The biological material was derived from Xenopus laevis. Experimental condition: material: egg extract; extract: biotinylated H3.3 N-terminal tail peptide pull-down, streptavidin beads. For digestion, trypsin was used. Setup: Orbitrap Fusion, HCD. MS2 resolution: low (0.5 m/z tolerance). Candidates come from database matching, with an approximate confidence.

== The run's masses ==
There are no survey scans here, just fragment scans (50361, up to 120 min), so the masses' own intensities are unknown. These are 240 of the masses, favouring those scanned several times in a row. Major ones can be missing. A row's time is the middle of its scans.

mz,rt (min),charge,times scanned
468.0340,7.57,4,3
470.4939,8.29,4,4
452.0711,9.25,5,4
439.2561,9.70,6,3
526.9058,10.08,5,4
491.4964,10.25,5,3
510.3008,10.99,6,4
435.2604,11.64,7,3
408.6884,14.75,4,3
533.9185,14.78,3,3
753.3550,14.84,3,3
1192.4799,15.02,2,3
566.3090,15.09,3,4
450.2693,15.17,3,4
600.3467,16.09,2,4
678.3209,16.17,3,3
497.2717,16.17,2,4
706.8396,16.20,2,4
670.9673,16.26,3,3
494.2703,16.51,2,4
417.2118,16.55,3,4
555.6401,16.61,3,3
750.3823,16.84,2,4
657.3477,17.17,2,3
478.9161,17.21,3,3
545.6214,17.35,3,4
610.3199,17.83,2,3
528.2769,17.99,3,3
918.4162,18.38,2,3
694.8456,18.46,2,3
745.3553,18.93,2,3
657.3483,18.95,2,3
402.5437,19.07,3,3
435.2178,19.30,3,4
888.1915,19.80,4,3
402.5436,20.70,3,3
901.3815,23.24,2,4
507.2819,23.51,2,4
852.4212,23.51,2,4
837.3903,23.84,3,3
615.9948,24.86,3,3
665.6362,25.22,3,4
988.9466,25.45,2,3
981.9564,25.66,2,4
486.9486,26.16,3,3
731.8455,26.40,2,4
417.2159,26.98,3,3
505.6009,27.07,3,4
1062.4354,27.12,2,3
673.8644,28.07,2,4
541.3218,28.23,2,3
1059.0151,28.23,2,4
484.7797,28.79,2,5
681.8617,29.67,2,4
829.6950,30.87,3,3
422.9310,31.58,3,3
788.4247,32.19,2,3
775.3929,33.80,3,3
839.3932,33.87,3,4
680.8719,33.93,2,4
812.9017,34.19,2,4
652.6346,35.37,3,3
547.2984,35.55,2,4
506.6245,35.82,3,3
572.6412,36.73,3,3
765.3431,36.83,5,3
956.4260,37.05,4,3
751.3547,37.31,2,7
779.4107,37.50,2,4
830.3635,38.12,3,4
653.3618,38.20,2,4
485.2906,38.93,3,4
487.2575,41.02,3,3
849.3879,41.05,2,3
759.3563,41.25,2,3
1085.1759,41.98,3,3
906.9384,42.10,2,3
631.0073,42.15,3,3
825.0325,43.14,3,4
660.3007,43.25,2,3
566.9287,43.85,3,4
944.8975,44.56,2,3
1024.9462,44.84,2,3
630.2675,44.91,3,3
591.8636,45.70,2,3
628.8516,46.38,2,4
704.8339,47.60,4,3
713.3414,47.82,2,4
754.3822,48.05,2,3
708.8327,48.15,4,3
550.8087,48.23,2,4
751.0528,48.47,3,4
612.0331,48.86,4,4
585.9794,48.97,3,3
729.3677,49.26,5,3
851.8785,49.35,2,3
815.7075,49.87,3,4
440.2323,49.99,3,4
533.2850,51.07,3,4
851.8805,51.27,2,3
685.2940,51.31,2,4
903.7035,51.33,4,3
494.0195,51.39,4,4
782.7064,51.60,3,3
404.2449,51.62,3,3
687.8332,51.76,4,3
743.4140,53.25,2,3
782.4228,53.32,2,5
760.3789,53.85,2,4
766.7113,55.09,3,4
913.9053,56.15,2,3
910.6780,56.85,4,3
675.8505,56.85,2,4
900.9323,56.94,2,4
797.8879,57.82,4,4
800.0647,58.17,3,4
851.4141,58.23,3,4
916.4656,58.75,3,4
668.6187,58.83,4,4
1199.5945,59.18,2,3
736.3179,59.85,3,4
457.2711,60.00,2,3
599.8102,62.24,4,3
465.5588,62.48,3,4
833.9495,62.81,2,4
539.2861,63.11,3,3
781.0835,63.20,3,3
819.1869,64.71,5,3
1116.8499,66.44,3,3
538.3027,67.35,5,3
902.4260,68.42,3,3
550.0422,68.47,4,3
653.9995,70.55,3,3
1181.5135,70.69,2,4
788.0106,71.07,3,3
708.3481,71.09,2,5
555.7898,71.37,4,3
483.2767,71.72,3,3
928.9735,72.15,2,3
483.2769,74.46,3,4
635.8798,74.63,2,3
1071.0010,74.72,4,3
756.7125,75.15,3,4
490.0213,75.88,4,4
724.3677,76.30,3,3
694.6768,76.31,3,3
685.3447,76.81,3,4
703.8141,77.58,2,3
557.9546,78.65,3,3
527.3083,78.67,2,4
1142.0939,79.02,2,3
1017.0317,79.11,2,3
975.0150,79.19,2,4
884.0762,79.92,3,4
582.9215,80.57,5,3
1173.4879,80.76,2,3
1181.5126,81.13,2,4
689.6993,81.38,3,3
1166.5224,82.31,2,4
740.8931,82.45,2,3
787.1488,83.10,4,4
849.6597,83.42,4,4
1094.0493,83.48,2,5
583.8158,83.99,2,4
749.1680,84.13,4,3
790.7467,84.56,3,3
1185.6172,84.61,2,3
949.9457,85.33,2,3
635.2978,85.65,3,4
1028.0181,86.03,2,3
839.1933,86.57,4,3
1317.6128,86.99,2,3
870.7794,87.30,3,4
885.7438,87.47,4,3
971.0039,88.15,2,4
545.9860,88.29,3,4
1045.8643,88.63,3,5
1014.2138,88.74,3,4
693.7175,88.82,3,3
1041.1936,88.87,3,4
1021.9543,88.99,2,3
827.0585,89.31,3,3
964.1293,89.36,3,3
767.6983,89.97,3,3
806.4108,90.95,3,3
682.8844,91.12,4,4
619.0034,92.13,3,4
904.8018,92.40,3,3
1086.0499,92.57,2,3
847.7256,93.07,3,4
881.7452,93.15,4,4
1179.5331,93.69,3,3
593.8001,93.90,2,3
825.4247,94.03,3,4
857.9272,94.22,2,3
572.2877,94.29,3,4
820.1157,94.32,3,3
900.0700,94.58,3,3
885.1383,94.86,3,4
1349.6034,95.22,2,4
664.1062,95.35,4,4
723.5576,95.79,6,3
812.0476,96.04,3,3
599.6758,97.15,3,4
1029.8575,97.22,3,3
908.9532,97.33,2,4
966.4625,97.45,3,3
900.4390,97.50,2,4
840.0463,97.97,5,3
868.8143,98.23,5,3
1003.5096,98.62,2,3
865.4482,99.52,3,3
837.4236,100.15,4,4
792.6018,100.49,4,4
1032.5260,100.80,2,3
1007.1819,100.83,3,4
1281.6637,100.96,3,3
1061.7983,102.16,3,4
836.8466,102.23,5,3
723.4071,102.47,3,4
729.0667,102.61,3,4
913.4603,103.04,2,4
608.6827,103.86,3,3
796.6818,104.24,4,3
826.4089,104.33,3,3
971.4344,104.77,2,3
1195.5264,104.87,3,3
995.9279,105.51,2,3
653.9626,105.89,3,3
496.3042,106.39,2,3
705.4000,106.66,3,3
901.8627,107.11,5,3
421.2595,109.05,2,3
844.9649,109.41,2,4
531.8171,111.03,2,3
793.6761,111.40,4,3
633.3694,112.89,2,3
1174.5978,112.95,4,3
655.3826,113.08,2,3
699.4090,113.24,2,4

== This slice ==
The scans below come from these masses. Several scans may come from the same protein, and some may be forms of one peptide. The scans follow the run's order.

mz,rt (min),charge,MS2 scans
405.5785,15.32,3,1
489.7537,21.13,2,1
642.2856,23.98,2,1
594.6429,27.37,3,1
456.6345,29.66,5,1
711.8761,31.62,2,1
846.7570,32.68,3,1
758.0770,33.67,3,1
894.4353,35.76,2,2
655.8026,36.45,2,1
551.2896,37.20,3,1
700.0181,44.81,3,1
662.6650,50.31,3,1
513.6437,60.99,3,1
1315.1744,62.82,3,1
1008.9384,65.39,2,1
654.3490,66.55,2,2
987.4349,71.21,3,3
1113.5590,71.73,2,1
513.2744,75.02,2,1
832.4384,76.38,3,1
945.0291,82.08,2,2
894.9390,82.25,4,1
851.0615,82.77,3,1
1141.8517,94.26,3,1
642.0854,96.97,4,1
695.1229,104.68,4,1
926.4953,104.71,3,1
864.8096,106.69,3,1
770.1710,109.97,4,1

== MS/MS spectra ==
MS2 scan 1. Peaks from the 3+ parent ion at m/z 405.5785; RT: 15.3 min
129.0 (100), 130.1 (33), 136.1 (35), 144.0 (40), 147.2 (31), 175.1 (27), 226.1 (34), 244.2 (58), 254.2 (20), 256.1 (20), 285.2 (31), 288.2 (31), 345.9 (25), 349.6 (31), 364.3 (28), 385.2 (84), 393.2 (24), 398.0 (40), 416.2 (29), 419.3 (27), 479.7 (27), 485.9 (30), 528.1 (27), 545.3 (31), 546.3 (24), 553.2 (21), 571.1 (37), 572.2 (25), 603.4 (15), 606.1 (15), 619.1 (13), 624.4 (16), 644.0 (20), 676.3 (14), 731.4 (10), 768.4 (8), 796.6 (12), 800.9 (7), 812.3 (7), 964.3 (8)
Putative peptide: RVEVSVELRK, probability 95%
Protein: Importin subunit alpha-5 (kpna1, P52170) (or a close relative)
Assigned peaks: 129.0 -> a1 or y1-H2O, 147.2 -> y1, 256.1 -> b2, 285.2 -> y2-H2O, 385.2 -> b3, 416.2 -> y3, 545.3 -> y4, 553.2 -> b5-H2O, 571.1 -> b5, 731.4 -> y6, 812.3 -> y7-H2O

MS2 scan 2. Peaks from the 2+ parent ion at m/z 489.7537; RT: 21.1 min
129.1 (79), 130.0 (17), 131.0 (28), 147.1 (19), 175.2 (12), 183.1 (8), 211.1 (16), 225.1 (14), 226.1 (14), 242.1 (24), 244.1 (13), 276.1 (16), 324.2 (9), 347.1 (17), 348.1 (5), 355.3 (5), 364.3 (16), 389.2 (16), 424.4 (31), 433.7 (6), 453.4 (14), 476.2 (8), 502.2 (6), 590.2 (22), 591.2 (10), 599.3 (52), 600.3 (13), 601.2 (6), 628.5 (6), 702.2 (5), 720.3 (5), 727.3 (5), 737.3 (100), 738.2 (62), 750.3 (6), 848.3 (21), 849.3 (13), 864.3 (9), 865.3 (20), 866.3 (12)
Putative peptide: IQFNEATR, probability 99%
Protein: 26S proteasome non-ATPase regulatory subunit 8 (psmd8.S, A0A8J0TRB8)
Assigned peaks: 175.2 -> y1, 225.1 -> b2-NH3, 242.1 -> b2, 276.1 -> y2, 347.1 -> y3, 389.2 -> b3, 424.4 -> y7-H2O^2, 476.2 -> y4, 590.2 -> y5, 591.2 -> y5 M+1, 720.3 -> y6-NH3, 737.3 -> y6, 738.2 -> y6 M+1, 848.3 -> y7-NH3, 849.3 -> y7-NH3 M+1, 865.3 -> y7, 866.3 -> y7 M+1

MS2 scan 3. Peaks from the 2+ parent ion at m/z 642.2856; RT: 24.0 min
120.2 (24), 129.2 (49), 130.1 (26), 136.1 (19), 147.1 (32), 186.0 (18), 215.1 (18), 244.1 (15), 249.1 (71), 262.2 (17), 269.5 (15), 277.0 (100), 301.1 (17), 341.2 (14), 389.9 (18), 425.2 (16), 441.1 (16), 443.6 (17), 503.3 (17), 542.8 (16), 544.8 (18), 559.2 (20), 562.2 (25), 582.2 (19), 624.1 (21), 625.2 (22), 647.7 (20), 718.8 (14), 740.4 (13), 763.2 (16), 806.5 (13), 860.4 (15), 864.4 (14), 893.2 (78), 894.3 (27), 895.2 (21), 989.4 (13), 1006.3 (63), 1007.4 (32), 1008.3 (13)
Putative peptide: FEISEDHYDK as its M+1 isotope, probability 99%
Protein: MGC132396 protein (tbcb.S, Q3KPK1)
Assigned peaks: 129.2 -> y1-H2O, 136.1 -> imm(Y), 147.1 -> y1, 244.1 -> y2-H2O, 249.1 -> a2, 262.2 -> y2, 277.0 -> b2, 389.9 -> b3, 425.2 -> y3, 562.2 -> y4, 893.2 -> y7, 894.3 -> y7 M+1, 989.4 -> y8-NH3, 1006.3 -> y8, 1007.4 -> y8 M+1

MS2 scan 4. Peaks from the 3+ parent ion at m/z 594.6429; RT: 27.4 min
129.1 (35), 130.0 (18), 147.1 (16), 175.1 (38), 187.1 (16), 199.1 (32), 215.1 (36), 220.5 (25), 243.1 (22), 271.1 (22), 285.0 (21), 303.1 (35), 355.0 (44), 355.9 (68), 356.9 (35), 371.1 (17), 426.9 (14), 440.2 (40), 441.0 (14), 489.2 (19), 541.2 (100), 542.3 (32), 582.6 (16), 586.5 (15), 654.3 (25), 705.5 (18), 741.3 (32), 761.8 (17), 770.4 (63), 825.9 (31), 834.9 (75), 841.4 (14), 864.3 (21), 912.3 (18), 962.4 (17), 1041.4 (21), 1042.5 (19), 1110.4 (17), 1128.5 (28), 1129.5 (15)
Putative peptide: LEEERLAAESITHGAR, probability 99%
Protein: MGC132396 protein (tbcb.S, Q3KPK1)
Assigned peaks: 175.1 -> y1, 215.1 -> a2, 220.5 -> y4^2, 243.1 -> b2, 271.1 -> y5^2, 303.1 -> y3, 371.1 -> y7^2, 426.9 -> y8-H2O^2, 440.2 -> y4, 441.0 -> y4 M+1, 541.2 -> y5, 542.3 -> y5 M+1, 654.3 -> y6, 741.3 -> y7, 761.8 -> y14-NH3^2 or y14-H2O^2, 770.4 -> y14^2, 834.9 -> y15^2, 841.4 -> b7, 912.3 -> b8, 1041.4 -> b9, 1110.4 -> b10-H2O, 1128.5 -> b10, 1129.5 -> b10 M+1

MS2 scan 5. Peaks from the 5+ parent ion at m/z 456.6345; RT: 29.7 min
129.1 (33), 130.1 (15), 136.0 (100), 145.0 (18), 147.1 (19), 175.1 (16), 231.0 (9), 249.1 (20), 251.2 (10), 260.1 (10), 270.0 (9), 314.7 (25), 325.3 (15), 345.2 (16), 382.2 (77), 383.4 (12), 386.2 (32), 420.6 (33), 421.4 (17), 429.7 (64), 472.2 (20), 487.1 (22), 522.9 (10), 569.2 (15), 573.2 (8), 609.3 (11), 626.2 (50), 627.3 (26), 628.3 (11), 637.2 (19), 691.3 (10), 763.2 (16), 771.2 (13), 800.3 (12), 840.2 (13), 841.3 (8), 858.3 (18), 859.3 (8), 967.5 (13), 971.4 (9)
Putative peptide: HRNTFDSIYTAPLHGGLHSR, probability 99%
Protein: TRAF-type zinc finger domain-containing protein 1 (trafd1.L, A0A1L8I1A6)
Assigned peaks: 136.0 -> imm(Y), 175.1 -> y1, 382.2 -> y7^2, 386.2 -> b6^2, 429.7 -> b7^2, 522.9 -> y10^2, 569.2 -> y5, 573.2 -> y11^2, 609.3 -> b10-H2O^2 or y6-NH3, 626.2 -> y6, 627.3 -> y6 M+1, 763.2 -> y7, 771.2 -> b6, 840.2 -> b7-H2O, 858.3 -> b7, 859.3 -> b7 M+1, 971.4 -> b8

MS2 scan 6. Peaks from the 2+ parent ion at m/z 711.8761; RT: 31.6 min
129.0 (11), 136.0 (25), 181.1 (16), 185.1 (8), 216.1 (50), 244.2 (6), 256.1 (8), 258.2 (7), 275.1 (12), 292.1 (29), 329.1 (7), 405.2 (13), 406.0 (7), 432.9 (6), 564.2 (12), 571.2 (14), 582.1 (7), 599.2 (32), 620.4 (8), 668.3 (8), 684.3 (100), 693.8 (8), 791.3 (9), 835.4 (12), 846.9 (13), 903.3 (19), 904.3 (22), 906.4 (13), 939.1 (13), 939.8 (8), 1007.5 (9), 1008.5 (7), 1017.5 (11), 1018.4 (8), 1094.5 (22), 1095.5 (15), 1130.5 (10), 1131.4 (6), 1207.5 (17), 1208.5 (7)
Putative peptide: SQISTASAIASTASK, probability 99%
Protein: C2H2-type domain-containing protein (XELAEV_18028568mg, A0A974HHA0)
Assigned peaks: 129.0 -> y1-H2O, 216.1 -> b2, 329.1 -> b3, 564.2 -> y6, 571.2 -> b6-NH3, 668.3 -> y14^2, 835.4 -> y9, 906.4 -> y10, 1007.5 -> y11, 1008.5 -> y11 M+1, 1017.5 -> b11, 1018.4 -> b11 M+1, 1094.5 -> y12, 1095.5 -> y12 M+1, 1207.5 -> y13, 1208.5 -> y13 M+1

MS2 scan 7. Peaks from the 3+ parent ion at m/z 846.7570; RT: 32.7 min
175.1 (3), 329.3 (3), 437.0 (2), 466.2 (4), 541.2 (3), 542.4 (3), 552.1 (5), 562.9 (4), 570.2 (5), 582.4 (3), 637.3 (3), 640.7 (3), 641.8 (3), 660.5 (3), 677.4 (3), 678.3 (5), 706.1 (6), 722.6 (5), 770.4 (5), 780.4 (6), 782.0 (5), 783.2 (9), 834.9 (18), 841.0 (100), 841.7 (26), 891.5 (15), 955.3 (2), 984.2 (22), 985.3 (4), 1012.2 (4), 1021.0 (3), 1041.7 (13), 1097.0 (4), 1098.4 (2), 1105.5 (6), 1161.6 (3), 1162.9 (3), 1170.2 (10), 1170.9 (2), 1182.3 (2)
Against scan 4, this peptide measures about 756.34 Da heavier. Recurring here: scan 4's y1, y5 and y14^2.
Putative peptide: QAEQDGKLEEERLAAESITHGAR, probability 99%
Protein: MGC132396 protein (tbcb.S, Q3KPK1)
Assigned peaks: 175.1 -> y1, 541.2 -> y5, 706.1 -> y13^2, 770.4 -> y14^2, 834.9 -> y15^2 or b15^2, 841.0 -> precursor-H2O^3, 891.5 -> y16^2, 984.2 -> y18^2, 1041.7 -> y19^2, 1105.5 -> y20^2, 1170.2 -> y21^2

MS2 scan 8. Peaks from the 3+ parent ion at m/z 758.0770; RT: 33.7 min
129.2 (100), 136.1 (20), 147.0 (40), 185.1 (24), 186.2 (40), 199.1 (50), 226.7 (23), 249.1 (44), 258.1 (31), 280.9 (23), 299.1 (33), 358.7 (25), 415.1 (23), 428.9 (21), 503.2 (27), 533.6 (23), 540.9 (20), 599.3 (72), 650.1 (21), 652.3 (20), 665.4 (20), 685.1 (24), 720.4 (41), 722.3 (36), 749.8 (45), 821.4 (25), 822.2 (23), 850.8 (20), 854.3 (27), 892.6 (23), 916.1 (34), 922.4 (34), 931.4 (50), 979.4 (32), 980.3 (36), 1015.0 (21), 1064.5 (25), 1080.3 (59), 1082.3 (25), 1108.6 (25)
Putative peptide: LLGKPPSQGSNLTSATTNSVATK, probability 90%
Protein: C2H2-type domain-containing protein (XELAEV_18028568mg, A0A974HHA0)
Assigned peaks: 147.0 -> y1, 199.1 -> a2, 540.9 -> y11^2, 665.4 -> a7, 720.4 -> y7, 821.4 -> y8 or b8, 892.6 -> y9, 931.4 -> y19^2, 979.4 -> y10, 1015.0 -> y21-NH3^2 or y21-H2O^2, 1080.3 -> y11 or y22^2

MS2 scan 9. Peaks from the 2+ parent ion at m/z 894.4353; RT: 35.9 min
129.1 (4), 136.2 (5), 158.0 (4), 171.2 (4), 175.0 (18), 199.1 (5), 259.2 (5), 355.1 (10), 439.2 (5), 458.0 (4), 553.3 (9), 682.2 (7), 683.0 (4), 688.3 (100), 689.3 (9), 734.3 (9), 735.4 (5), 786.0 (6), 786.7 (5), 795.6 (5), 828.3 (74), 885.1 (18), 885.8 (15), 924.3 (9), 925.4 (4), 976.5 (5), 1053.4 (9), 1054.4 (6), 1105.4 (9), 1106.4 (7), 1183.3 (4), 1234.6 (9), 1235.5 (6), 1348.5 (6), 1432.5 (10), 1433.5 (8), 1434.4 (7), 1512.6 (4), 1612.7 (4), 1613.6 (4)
Putative peptide: no reliable match

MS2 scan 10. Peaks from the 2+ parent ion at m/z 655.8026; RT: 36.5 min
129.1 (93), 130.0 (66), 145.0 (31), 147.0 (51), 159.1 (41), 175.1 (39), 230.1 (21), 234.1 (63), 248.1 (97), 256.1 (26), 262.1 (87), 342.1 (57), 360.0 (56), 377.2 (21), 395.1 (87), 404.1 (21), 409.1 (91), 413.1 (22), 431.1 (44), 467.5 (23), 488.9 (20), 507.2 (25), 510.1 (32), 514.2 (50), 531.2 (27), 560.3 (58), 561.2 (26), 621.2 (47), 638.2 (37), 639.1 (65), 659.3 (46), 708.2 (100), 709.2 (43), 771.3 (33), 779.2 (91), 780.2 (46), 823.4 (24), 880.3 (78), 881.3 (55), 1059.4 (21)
Putative peptide: [Gln->pyro-Glu]-QFTATASNTGSSR, probability 99%
Protein: TRAF-type zinc finger domain-containing protein 1 (trafd1.L, A0A1L8I1A6)
Assigned peaks: 175.1 -> y1, 262.1 -> y2, 342.1 -> b3-H2O, 360.0 -> b3, 413.1 -> b4-H2O, 431.1 -> b4, 507.2 -> y5, 514.2 -> b5-H2O, 621.2 -> y6, 708.2 -> y7, 709.2 -> y7 M+1, 779.2 -> y8, 780.2 -> y8 M+1, 880.3 -> y9, 881.3 -> y9 M+1

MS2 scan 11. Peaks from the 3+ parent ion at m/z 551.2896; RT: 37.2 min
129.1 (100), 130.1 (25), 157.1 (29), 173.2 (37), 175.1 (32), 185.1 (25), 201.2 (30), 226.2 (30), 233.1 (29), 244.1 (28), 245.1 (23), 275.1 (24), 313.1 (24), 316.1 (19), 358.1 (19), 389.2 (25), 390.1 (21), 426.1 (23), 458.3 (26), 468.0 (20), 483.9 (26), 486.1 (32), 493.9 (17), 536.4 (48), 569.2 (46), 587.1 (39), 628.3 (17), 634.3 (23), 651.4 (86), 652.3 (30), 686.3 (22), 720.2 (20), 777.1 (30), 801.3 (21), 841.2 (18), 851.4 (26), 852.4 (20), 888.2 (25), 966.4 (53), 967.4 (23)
Putative peptide: KDEITVDSLDFNKK, probability 99%
Protein: Serine/threonine-protein phosphatase 2A 55 kDa regulatory subunit B (XELAEV_18018679mg, A0A974HTS7)
Assigned peaks: 129.1 -> y1-H2O, 226.2 -> b2-H2O, 244.1 -> b2, 275.1 -> y2, 389.2 -> y3, 426.1 -> y7^2, 483.9 -> y8^2, 486.1 -> b4, 536.4 -> y4, 569.2 -> b5-H2O, 587.1 -> b5, 634.3 -> y5-NH3, 651.4 -> y5, 652.3 -> y5 M+1, 686.3 -> b6, 801.3 -> b7, 851.4 -> y7, 888.2 -> b8, 966.4 -> y8, 967.4 -> y8 M+1

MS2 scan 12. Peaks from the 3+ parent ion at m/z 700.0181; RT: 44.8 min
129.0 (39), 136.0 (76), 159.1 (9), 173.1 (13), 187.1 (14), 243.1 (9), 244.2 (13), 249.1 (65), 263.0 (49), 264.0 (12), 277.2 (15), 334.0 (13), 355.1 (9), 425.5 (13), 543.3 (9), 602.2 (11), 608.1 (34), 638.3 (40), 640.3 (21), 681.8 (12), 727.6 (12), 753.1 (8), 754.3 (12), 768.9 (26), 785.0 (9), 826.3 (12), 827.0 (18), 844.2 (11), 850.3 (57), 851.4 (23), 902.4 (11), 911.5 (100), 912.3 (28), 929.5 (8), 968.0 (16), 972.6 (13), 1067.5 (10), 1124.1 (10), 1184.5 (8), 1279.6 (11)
Putative peptide: YLGLDKEGPFKPDHYRY, probability 99%
Protein: Adenosylhomocysteinase A (ahcy-a, P51893) (or a close relative)
Assigned peaks: 136.0 -> imm(Y), 249.1 -> a2, 277.2 -> b2, 334.0 -> b3, 608.1 -> y15^3, 638.3 -> y4, 640.3 -> y10^2, 753.1 -> y5, 768.9 -> y12^2, 826.3 -> y13^2, 850.3 -> y6, 851.4 -> y6 M+1, 902.4 -> y15-H2O^2, 911.5 -> y15^2, 968.0 -> y16^2, 1279.6 -> y10

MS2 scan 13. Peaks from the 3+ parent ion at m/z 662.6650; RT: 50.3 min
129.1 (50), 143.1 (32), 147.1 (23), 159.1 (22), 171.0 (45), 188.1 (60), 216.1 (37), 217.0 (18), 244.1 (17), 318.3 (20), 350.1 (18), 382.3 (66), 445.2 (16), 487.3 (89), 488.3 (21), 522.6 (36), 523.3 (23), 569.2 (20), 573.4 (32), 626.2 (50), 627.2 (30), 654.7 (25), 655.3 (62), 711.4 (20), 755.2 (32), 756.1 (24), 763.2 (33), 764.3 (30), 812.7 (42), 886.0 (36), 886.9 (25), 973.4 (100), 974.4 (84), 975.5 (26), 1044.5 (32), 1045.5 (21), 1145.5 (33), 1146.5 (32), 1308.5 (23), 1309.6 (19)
Relative to scan 5, the neutral mass is about 293.16 Da lighter. The peaks in common include scan 5's y5, y6, y7, y10^2 and y11^2.
Putative peptide: NTFDSIYTAPLHGGLHSR, probability 99%
Protein: TRAF-type zinc finger domain-containing protein 1 (trafd1.L, A0A1L8I1A6)
Assigned peaks: 188.1 -> a2, 216.1 -> b2, 244.1 -> y2-H2O, 487.3 -> y9^2, 522.6 -> y10^2, 569.2 -> y5, 573.4 -> y11^2, 626.2 -> y6, 655.3 -> y12^2, 711.4 -> y13^2, 755.2 -> y14^2, 763.2 -> y7, 812.7 -> y15^2, 886.0 -> y16^2, 973.4 -> y9, 1044.5 -> y10, 1045.5 -> y10 M+1, 1145.5 -> y11, 1308.5 -> y12, 1309.6 -> y12 M+1

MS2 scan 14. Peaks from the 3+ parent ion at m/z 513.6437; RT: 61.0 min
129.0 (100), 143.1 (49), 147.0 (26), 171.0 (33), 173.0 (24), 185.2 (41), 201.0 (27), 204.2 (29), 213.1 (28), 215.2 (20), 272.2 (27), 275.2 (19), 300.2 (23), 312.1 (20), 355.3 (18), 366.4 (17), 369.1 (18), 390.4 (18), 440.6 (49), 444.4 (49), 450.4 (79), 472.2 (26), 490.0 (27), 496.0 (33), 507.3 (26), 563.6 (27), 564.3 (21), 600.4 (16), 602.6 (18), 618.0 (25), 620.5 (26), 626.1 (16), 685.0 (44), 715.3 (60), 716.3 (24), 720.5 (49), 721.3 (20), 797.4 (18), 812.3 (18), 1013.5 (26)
Putative peptide: VAEILGIKPTELAGK, probability 99%
Protein: C2H2-type domain-containing protein (XELAEV_18028568mg, A0A974HHA0)
Assigned peaks: 129.0 -> y1-H2O, 143.1 -> a2, 147.0 -> y1, 171.0 -> b2, 272.2 -> a3, 275.2 -> y3, 300.2 -> b3, 507.3 -> y10^2, 563.6 -> y11^2, 620.5 -> y12^2, 685.0 -> y13^2, 715.3 -> y7, 716.3 -> y7 M+1, 720.5 -> y14^2, 1013.5 -> y10

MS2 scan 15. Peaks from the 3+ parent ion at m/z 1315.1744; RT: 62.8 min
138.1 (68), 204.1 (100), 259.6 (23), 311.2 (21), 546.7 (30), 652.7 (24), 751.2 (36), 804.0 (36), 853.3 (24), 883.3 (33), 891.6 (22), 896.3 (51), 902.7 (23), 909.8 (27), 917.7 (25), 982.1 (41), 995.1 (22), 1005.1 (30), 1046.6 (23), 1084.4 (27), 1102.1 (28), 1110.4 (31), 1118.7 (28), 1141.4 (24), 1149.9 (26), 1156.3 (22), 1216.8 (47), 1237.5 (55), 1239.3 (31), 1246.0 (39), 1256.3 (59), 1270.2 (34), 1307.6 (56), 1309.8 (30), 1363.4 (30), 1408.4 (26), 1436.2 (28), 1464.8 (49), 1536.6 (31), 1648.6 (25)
Putative peptide: no peptide assigned

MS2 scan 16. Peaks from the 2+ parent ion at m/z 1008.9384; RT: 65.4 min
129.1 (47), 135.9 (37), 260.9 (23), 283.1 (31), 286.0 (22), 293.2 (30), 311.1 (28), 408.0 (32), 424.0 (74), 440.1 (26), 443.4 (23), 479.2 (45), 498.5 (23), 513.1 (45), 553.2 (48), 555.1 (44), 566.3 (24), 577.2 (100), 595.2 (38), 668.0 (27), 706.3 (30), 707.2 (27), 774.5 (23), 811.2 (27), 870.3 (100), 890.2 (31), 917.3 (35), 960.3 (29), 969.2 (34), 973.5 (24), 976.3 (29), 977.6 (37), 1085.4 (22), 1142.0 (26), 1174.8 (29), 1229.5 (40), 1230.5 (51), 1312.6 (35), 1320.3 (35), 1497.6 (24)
Putative peptide: YFSGEEADDIALEPEM[Oxidation]GK, probability 60%
Protein: Importin subunit alpha-5 (kpna1, P52170), if the peptide is right
Assigned peaks: 129.1 -> y1-H2O, 283.1 -> a2, 293.2 -> b2-H2O, 311.1 -> b2, 566.3 -> b5-H2O, 577.2 -> y5, 706.3 -> y6, 890.2 -> y8

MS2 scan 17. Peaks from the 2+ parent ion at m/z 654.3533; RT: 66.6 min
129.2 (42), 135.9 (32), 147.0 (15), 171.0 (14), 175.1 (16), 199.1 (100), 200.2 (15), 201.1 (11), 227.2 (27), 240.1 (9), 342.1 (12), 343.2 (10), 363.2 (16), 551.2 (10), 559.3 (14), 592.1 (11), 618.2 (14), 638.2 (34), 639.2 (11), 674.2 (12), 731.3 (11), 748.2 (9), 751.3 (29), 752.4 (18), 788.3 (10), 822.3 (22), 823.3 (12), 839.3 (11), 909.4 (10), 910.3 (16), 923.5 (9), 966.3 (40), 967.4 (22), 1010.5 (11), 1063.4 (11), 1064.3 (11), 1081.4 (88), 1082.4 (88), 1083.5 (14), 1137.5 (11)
Putative peptide: LLDGSALSQTFR, probability 99%
Protein: UBX domain-containing protein 1-A (ubxn1-a, Q6IP50) (or a close relative)
Assigned peaks: 175.1 -> y1, 199.1 -> a2, 227.2 -> b2, 342.1 -> b3, 551.2 -> y4, 638.2 -> y5, 639.2 -> y5 M+1, 751.3 -> y6, 752.4 -> y6 M+1, 822.3 -> y7, 823.3 -> y7 M+1, 909.4 -> y8, 966.3 -> y9, 967.4 -> y9 M+1, 1063.4 -> y10-H2O, 1064.3 -> y10-NH3, 1081.4 -> y10

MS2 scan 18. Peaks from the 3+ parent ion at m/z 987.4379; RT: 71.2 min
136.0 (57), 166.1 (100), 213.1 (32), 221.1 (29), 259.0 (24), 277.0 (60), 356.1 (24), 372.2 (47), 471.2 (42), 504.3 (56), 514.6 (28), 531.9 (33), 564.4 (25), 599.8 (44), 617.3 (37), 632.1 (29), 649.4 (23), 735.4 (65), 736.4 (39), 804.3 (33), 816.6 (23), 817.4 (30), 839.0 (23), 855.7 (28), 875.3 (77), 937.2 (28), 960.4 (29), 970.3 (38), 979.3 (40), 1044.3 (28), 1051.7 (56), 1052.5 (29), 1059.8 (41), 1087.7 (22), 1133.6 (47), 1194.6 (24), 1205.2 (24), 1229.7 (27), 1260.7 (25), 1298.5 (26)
Putative peptide: YGAFVKPQHVAVGDYPEEDYGLDDEM[Oxidation], probability 90%
Protein: MGC132396 protein (tbcb.S, Q3KPK1)
Assigned peaks: 136.0 -> imm(Y), 166.1 -> y1, 221.1 -> b2, 564.4 -> b10^2, 599.8 -> b11^2, 649.4 -> b12^2 or b6-NH3, 735.4 -> b14^2, 817.4 -> b15^2, 1133.6 -> b20^2

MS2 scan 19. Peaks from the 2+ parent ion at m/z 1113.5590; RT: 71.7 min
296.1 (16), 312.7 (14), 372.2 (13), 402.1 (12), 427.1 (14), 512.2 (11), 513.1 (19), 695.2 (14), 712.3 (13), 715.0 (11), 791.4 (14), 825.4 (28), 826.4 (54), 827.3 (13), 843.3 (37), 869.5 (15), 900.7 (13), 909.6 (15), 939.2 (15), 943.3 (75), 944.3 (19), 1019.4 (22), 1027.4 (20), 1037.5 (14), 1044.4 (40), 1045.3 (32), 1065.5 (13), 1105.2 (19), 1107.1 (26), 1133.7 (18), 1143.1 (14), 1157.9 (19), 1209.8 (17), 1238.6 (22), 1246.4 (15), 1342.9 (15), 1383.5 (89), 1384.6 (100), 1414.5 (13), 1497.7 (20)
Putative peptide: QALESSNLPEITPEEQLAEK, probability 90%
Protein: Eukaryotic translation initiation factor 3 subunit J (eif3j, Q6INR1)
Assigned peaks: 296.1 -> b3-NH3, 512.2 -> b5-NH3, 712.3 -> b7-H2O, 825.4 -> b8-H2O, 826.4 -> b8-NH3, 827.3 -> b8-NH3 M+1, 843.3 -> b8, 943.3 -> y8, 944.3 -> y8 M+1, 1027.4 -> y9-NH3, 1044.4 -> y9, 1045.3 -> y9 M+1, 1383.5 -> y12

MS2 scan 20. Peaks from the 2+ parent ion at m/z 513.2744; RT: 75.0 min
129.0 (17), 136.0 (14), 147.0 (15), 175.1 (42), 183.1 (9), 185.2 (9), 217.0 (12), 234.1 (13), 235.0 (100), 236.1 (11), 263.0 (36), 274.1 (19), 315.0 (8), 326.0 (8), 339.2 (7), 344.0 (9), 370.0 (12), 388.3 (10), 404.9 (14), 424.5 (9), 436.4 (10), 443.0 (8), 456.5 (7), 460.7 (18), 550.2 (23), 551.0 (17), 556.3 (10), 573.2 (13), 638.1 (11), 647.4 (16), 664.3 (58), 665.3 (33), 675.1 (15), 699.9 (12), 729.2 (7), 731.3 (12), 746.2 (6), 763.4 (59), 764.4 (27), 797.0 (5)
Putative peptide: DFVNYLVR, probability 90%
Protein: ATP-dependent RNA helicase A protein (dhx9, Q68FK8)
Assigned peaks: 136.0 -> imm(Y), 175.1 -> y1, 235.0 -> a2, 263.0 -> b2, 274.1 -> y2, 344.0 -> b3-H2O, 550.2 -> y4, 664.3 -> y5, 665.3 -> y5 M+1, 763.4 -> y6, 764.4 -> y6 M+1

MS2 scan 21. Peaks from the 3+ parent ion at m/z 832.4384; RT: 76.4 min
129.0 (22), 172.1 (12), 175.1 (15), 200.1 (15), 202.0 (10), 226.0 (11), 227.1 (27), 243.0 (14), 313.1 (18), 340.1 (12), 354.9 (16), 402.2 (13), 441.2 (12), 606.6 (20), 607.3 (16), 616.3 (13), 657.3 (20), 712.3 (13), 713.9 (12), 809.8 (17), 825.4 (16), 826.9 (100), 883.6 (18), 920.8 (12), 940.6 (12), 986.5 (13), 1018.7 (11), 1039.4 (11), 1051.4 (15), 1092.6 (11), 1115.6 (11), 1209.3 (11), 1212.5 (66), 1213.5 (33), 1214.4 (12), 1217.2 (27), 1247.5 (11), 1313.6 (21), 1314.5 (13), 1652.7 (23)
Relative to scan 19, this peptide measures about 269.19 Da heavier. Moved by the same mass: scan 19's y8 to 1212.5 (y10 here), y9 to 1313.6 (y11 here), y12 to 1652.7 (y14 here).
Putative peptide: QALESSNLPEITPEEQLAEKLR, probability 99%
Protein: Eukaryotic translation initiation factor 3 subunit J (eif3j, Q6INR1)
Assigned peaks: 172.1 -> a2, 175.1 -> y1, 200.1 -> b2, 313.1 -> b3, 616.3 -> y5 or b6, 657.3 -> y11^2, 712.3 -> b7-H2O or y6-NH3, 713.9 -> y12^2, 825.4 -> b8-H2O, 826.9 -> y14^2, 883.6 -> y15^2, 986.5 -> y8, 1018.7 -> y18-H2O^2, 1051.4 -> b10-H2O, 1115.6 -> y9, 1212.5 -> y10, 1213.5 -> y10 M+1, 1313.6 -> y11, 1314.5 -> y11 M+1, 1652.7 -> y14

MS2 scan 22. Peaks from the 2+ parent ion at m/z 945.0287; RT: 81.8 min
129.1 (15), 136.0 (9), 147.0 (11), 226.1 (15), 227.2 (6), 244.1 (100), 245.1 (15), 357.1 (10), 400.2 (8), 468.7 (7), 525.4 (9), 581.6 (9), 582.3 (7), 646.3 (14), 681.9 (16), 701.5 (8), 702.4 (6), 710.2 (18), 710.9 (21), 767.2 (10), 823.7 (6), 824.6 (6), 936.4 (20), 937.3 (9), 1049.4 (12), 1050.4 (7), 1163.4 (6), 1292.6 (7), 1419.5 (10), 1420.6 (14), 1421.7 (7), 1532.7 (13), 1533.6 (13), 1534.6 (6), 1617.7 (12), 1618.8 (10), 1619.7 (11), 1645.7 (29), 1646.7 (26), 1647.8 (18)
Putative peptide: ERNPPLNDIIEAGLIPK, probability 99%
Protein: Importin subunit alpha-5 (kpna1, P52170) (or a close relative)
Assigned peaks: 129.1 -> y1-H2O, 147.0 -> y1, 226.1 -> y2-H2O, 244.1 -> y2, 357.1 -> y3, 400.2 -> b3, 646.3 -> b11^2, 681.9 -> b12^2, 710.2 -> b13^2 or y7-NH3, 1049.4 -> b9, 1419.5 -> b13, 1532.7 -> b14, 1533.6 -> b14 M+1, 1645.7 -> b15, 1646.7 -> b15 M+1

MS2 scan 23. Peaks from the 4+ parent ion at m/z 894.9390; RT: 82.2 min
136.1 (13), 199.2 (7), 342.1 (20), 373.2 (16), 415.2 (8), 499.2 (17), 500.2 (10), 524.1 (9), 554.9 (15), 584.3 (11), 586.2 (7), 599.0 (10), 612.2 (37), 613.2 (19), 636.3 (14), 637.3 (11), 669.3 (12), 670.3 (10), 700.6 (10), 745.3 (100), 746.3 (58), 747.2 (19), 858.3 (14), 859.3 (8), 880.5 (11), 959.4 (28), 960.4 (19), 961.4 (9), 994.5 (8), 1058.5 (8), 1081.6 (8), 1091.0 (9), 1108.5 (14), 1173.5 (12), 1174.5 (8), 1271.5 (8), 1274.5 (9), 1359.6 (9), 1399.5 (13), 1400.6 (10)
Putative peptide: RGWVLGPNNNYSFSSQQQNPEDVTIPSTELAK, probability 90%
Protein: 26S proteasome non-ATPase regulatory subunit 8 (psmd8.S, A0A8J0TRB8)
Assigned peaks: 136.1 -> imm(Y), 373.2 -> y7^2, 499.2 -> b4, 554.9 -> b10^2, 584.3 -> a5, 612.2 -> b5, 613.2 -> b5 M+1, 636.3 -> b11^2, 669.3 -> b6, 700.6 -> y13^2, 745.3 -> y7, 746.3 -> y7 M+1, 858.3 -> y8, 859.3 -> y8 M+1, 880.5 -> b8, 959.4 -> y9, 960.4 -> y9 M+1, 994.5 -> b9, 1058.5 -> y10, 1108.5 -> b10, 1173.5 -> y11, 1174.5 -> y11 M+1, 1271.5 -> b11

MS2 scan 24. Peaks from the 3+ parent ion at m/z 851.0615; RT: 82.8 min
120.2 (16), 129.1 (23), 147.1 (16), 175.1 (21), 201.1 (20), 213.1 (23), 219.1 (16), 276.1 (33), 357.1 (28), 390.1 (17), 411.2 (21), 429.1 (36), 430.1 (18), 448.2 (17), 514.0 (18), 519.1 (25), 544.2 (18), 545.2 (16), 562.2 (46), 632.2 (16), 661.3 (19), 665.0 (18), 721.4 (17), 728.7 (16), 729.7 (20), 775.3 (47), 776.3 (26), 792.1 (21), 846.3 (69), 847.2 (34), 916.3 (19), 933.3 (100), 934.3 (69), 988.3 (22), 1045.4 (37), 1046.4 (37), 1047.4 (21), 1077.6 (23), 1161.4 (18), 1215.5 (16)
Putative peptide: FQNEIGSSVDPDTDLSANVNSWR, probability 99%
Protein: TRAF-type zinc finger domain-containing protein 1 (trafd1.L, A0A1L8I1A6)
Assigned peaks: 120.2 -> imm(F), 175.1 -> y1, 276.1 -> b2, 390.1 -> b3, 448.2 -> y3, 519.1 -> b4, 544.2 -> y4-H2O, 562.2 -> y4, 632.2 -> b5, 661.3 -> y5, 775.3 -> y6, 846.3 -> y7, 847.2 -> y7 M+1, 916.3 -> y8-NH3, 933.3 -> y8, 934.3 -> y8 M+1, 1046.4 -> y9, 1047.4 -> y9 M+1, 1077.6 -> b10, 1161.4 -> y10

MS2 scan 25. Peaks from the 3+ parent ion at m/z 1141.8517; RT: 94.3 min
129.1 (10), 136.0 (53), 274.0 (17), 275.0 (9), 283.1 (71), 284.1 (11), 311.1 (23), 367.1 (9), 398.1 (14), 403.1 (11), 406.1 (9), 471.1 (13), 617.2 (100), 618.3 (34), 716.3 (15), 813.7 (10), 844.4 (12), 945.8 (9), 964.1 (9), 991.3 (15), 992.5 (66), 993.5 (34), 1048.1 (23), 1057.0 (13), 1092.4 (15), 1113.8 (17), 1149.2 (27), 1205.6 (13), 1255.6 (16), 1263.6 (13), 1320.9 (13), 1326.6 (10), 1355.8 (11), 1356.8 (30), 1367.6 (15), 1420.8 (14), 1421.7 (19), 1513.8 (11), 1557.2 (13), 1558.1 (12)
Putative peptide: YFSGEEADDIALEPEMGKDAYTFQVPNMQK, probability 99%
Protein: Importin subunit alpha-5 (kpna1, P52170)
Assigned peaks: 136.0 -> imm(Y), 283.1 -> a2, 311.1 -> b2, 398.1 -> b3, 406.1 -> y3, 617.2 -> y5, 618.3 -> y5 M+1, 716.3 -> y6, 844.4 -> y7, 992.5 -> y17^2, 1048.1 -> y18-H2O^2, 1057.0 -> y18^2, 1092.4 -> y9, 1113.8 -> y19^2, 1149.2 -> y20^2, 1205.6 -> y21^2, 1255.6 -> y10, 1263.6 -> y22^2, 1320.9 -> y23^2, 1326.6 -> y11, 1355.8 -> y24^2, 1420.8 -> y25^2, 1513.8 -> y27^2, 1557.2 -> y28^2

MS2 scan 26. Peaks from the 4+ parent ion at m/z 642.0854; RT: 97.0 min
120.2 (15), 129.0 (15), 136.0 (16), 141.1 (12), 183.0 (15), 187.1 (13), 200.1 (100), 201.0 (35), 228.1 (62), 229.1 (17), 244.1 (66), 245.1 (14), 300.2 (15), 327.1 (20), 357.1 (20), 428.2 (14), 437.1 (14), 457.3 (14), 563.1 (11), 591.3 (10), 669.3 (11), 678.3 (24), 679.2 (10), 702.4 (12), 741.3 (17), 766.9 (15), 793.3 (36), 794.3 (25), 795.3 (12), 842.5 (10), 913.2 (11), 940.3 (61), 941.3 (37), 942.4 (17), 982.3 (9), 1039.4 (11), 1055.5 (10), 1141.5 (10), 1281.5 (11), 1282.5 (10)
Putative peptide: NIVEAAAVRDISEASVFDSYALPK, probability 99%
Protein: 40S ribosomal protein S26 (rps26.S, A0A8J0UKA4)
Assigned peaks: 129.0 -> y1-H2O, 136.0 -> imm(Y), 200.1 -> a2, 228.1 -> b2, 244.1 -> y2, 327.1 -> b3, 357.1 -> y3, 428.2 -> y4, 591.3 -> y5, 669.3 -> b7, 678.3 -> y6, 679.2 -> y6 M+1, 793.3 -> y7, 940.3 -> y8, 941.3 -> y8 M+1, 1039.4 -> y9 or b10, 1055.5 -> y20^2

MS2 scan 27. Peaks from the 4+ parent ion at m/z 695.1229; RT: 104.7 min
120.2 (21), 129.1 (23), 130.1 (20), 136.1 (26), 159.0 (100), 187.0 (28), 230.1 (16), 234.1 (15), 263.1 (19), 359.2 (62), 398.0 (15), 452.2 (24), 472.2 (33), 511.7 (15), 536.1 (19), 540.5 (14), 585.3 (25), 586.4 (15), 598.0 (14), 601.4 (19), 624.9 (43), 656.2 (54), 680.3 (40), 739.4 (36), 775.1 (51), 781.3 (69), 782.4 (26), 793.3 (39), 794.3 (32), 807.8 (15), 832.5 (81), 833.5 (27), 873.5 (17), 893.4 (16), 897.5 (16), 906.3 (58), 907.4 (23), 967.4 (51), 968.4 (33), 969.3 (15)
Putative peptide: KPLLNSGAWFDATQNDLLHAILPSR, probability 99%
Protein: TRAF-type zinc finger domain-containing protein 1 (trafd1.L, A0A1L8I1A6)
Assigned peaks: 159.0 -> imm(W), 359.2 -> y3, 452.2 -> b4, 472.2 -> y4, 585.3 -> y5, 624.9 -> y11^2, 656.2 -> y6, 739.4 -> y13^2, 775.1 -> y14^2, 781.3 -> b8, 782.4 -> b8 M+1, 793.3 -> y7, 832.5 -> y15^2, 906.3 -> y8, 907.4 -> y8 M+1, 967.4 -> b9, 968.4 -> b9 M+1

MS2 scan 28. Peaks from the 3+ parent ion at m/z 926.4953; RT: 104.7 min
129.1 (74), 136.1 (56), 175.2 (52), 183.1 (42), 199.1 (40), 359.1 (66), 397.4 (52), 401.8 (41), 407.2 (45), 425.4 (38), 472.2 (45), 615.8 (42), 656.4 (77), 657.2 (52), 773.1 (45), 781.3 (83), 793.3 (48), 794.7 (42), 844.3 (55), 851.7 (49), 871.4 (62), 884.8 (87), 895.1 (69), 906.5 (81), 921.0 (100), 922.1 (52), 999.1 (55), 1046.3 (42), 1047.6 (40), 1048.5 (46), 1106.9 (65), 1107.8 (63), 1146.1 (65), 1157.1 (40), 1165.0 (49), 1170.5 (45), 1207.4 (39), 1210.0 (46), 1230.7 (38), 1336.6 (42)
The same neutral mass as scan 27, at another charge and at about the same time. Recurring here: scan 27's b8, y3, y4, y6, y7 and y8.
Putative peptide: KPLLNSGAWFDATQNDLLHAILPSR, probability 90%
Protein: TRAF-type zinc finger domain-containing protein 1 (trafd1.L, A0A1L8I1A6)
Assigned peaks: 175.2 -> y1, 359.1 -> y3, 397.4 -> y7^2, 472.2 -> y4, 656.4 -> y6, 781.3 -> b8, 793.3 -> y7, 851.7 -> y23^3, 906.5 -> y8, 999.1 -> y17^2, 1106.9 -> y20^2, 1210.0 -> b22^2

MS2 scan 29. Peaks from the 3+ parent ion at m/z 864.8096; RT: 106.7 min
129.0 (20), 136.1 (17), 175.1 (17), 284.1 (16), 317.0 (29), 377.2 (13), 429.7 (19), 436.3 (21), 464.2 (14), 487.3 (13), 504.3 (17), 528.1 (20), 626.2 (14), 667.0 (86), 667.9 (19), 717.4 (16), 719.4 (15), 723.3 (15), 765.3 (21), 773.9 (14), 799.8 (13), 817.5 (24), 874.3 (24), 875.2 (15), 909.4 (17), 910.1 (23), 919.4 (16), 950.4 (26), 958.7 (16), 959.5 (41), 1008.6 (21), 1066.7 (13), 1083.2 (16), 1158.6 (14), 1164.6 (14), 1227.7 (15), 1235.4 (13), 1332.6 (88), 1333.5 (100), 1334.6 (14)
Putative peptide: ISNDFVVALSTLPAVDHQVVAVAAR, probability 99%
Protein: Trans-1,2-dihydrobenzene-1,2-diol dehydrogenase (dhdh, Q6DKE0)
Assigned peaks: 175.1 -> y1, 317.0 -> y3, 487.3 -> y5, 667.0 -> y13^2, 723.3 -> y14^2, 773.9 -> y15^2, 817.5 -> y16^2, 874.3 -> y17^2, 909.4 -> y18^2, 950.4 -> y9, 959.5 -> b9 or y19^2, 1008.6 -> y20^2, 1164.6 -> y11, 1235.4 -> y12, 1332.6 -> y13

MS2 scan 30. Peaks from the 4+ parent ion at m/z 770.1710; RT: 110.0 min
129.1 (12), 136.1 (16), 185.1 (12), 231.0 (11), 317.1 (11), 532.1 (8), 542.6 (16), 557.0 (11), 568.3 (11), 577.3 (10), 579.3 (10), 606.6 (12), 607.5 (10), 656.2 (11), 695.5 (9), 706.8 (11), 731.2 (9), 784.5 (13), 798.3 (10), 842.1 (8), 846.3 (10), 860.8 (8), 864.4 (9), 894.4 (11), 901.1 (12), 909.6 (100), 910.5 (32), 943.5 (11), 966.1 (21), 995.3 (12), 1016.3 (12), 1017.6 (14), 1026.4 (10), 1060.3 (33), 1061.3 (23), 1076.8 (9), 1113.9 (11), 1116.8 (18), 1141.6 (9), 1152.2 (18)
Compared with scan 29, the neutral mass is about 485.25 Da heavier. Moved by the same mass, divided by the ion's charge: scan 29's y13^2 to 909.6 (y17^2 here), y14^2 to 966.1 (y18^2 here), y16^2 to 1060.3 (y20^2 here), y17^2 to 1116.8 (y21^2 here), y18^2 to 1152.2 (y22^2 here).
Putative peptide: ISNDFVVALSTLPAVDHQVVAVAARDLEK, probability 90%
Protein: Trans-1,2-dihydrobenzene-1,2-diol dehydrogenase (dhdh, Q6DKE0)
Assigned peaks: 129.1 -> y1-H2O, 577.3 -> b5, 731.2 -> y6, 784.5 -> y7-H2O, 846.3 -> b8, 860.8 -> y16^2, 909.6 -> y17^2, 966.1 -> y18^2, 995.3 -> b19-H2O^2, 1060.3 -> y20^2, 1116.8 -> y21^2, 1152.2 -> y22^2

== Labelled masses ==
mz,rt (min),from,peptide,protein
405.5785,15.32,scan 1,RVEVSVELRK,kpna1 (or a close relative)
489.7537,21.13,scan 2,IQFNEATR,psmd8.S
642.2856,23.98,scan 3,FEISEDHYDK as its M+1 isotope,tbcb.S
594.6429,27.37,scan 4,LEEERLAAESITHGAR,tbcb.S
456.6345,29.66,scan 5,HRNTFDSIYTAPLHGGLHSR,trafd1.L
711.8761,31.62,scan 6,SQISTASAIASTASK,C2H2-type domain-containing protein (A0A974HHA0)
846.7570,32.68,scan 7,QAEQDGKLEEERLAAESITHGAR,tbcb.S
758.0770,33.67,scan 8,LLGKPPSQGSNLTSATTNSVATK,C2H2-type domain-containing protein (A0A974HHA0)
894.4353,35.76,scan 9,unassigned,-
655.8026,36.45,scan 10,[Gln->pyro-Glu]-QFTATASNTGSSR,trafd1.L
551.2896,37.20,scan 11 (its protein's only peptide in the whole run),KDEITVDSLDFNKK,Serine/threonine-protein phosphatase 2A 55 kDa regulatory subunit B (A0A974HTS7) (rests on one peptide)
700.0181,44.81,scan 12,YLGLDKEGPFKPDHYRY,ahcy-a (or a close relative)
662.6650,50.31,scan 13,NTFDSIYTAPLHGGLHSR,trafd1.L
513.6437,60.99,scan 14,VAEILGIKPTELAGK,C2H2-type domain-containing protein (A0A974HHA0)
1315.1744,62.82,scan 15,unassigned,-
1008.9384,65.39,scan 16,YFSGEEADDIALEPEM[Oxidation]GK (uncertain),"kpna1, if the peptide is right"
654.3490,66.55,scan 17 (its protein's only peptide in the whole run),LLDGSALSQTFR,ubxn1-a (or a close relative) (rests on one peptide)
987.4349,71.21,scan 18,YGAFVKPQHVAVGDYPEEDYGLDDEM[Oxidation],tbcb.S
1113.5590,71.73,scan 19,QALESSNLPEITPEEQLAEK,eif3j
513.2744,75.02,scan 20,DFVNYLVR,dhx9
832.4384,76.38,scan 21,QALESSNLPEITPEEQLAEKLR,eif3j
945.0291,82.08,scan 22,ERNPPLNDIIEAGLIPK,kpna1 (or a close relative)
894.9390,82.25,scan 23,RGWVLGPNNNYSFSSQQQNPEDVTIPSTELAK,psmd8.S
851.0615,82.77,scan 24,FQNEIGSSVDPDTDLSANVNSWR,trafd1.L
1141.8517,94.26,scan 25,YFSGEEADDIALEPEMGKDAYTFQVPNMQK,kpna1
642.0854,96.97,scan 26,NIVEAAAVRDISEASVFDSYALPK,rps26.S
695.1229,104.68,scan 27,KPLLNSGAWFDATQNDLLHAILPSR,trafd1.L
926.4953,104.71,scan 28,KPLLNSGAWFDATQNDLLHAILPSR,trafd1.L
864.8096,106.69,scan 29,ISNDFVVALSTLPAVDHQVVAVAAR,dhdh
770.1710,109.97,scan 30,ISNDFVVALSTLPAVDHQVVAVAARDLEK,dhdh

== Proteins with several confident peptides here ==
- Scans 1, 22 and 25: 3 peptides of Importin subunit alpha-5 (kpna1, P52170). These scans cover residues 28-37, 104-120 and 488-517 of its 522 residues. 2 of the peptides could also come from a close relative. Scan 16 may belong here too.
- Scans 2 and 23: 2 peptides of 26S proteasome non-ATPase regulatory subunit 8 (psmd8.S, A0A8J0TRB8). These scans cover residues 242-249 and 266-297 of its 310 residues.
- Scans 3, 4, 7 and 18: 4 peptides of MGC132396 protein (tbcb.S, Q3KPK1). These scans cover residues 108-117, 143-165 and 221-246 of its 246 residues.
- Scans 5, 10, 13, 24, 27 and 28: 5 peptides of TRAF-type zinc finger domain-containing protein 1 (trafd1.L, A0A1L8I1A6). These scans cover residues 142-166, 233-255, 555-574 and 578-590 of its 606 residues.
- Scans 6, 8 and 14: 3 peptides of C2H2-type domain-containing protein (XELAEV_18028568mg, A0A974HHA0). These scans cover residues 883-897, 1262-1276 and 1306-1328 of its 1912 residues.
- Scans 19 and 21: 2 peptides of Eukaryotic translation initiation factor 3 subunit J (eif3j, Q6INR1). These scans cover residues 94-115 of its 255 residues.
- Scans 29 and 30: 2 peptides of Trans-1,2-dihydrobenzene-1,2-diol dehydrogenase (dhdh, Q6DKE0). These scans cover residues 13-41 of its 330 residues.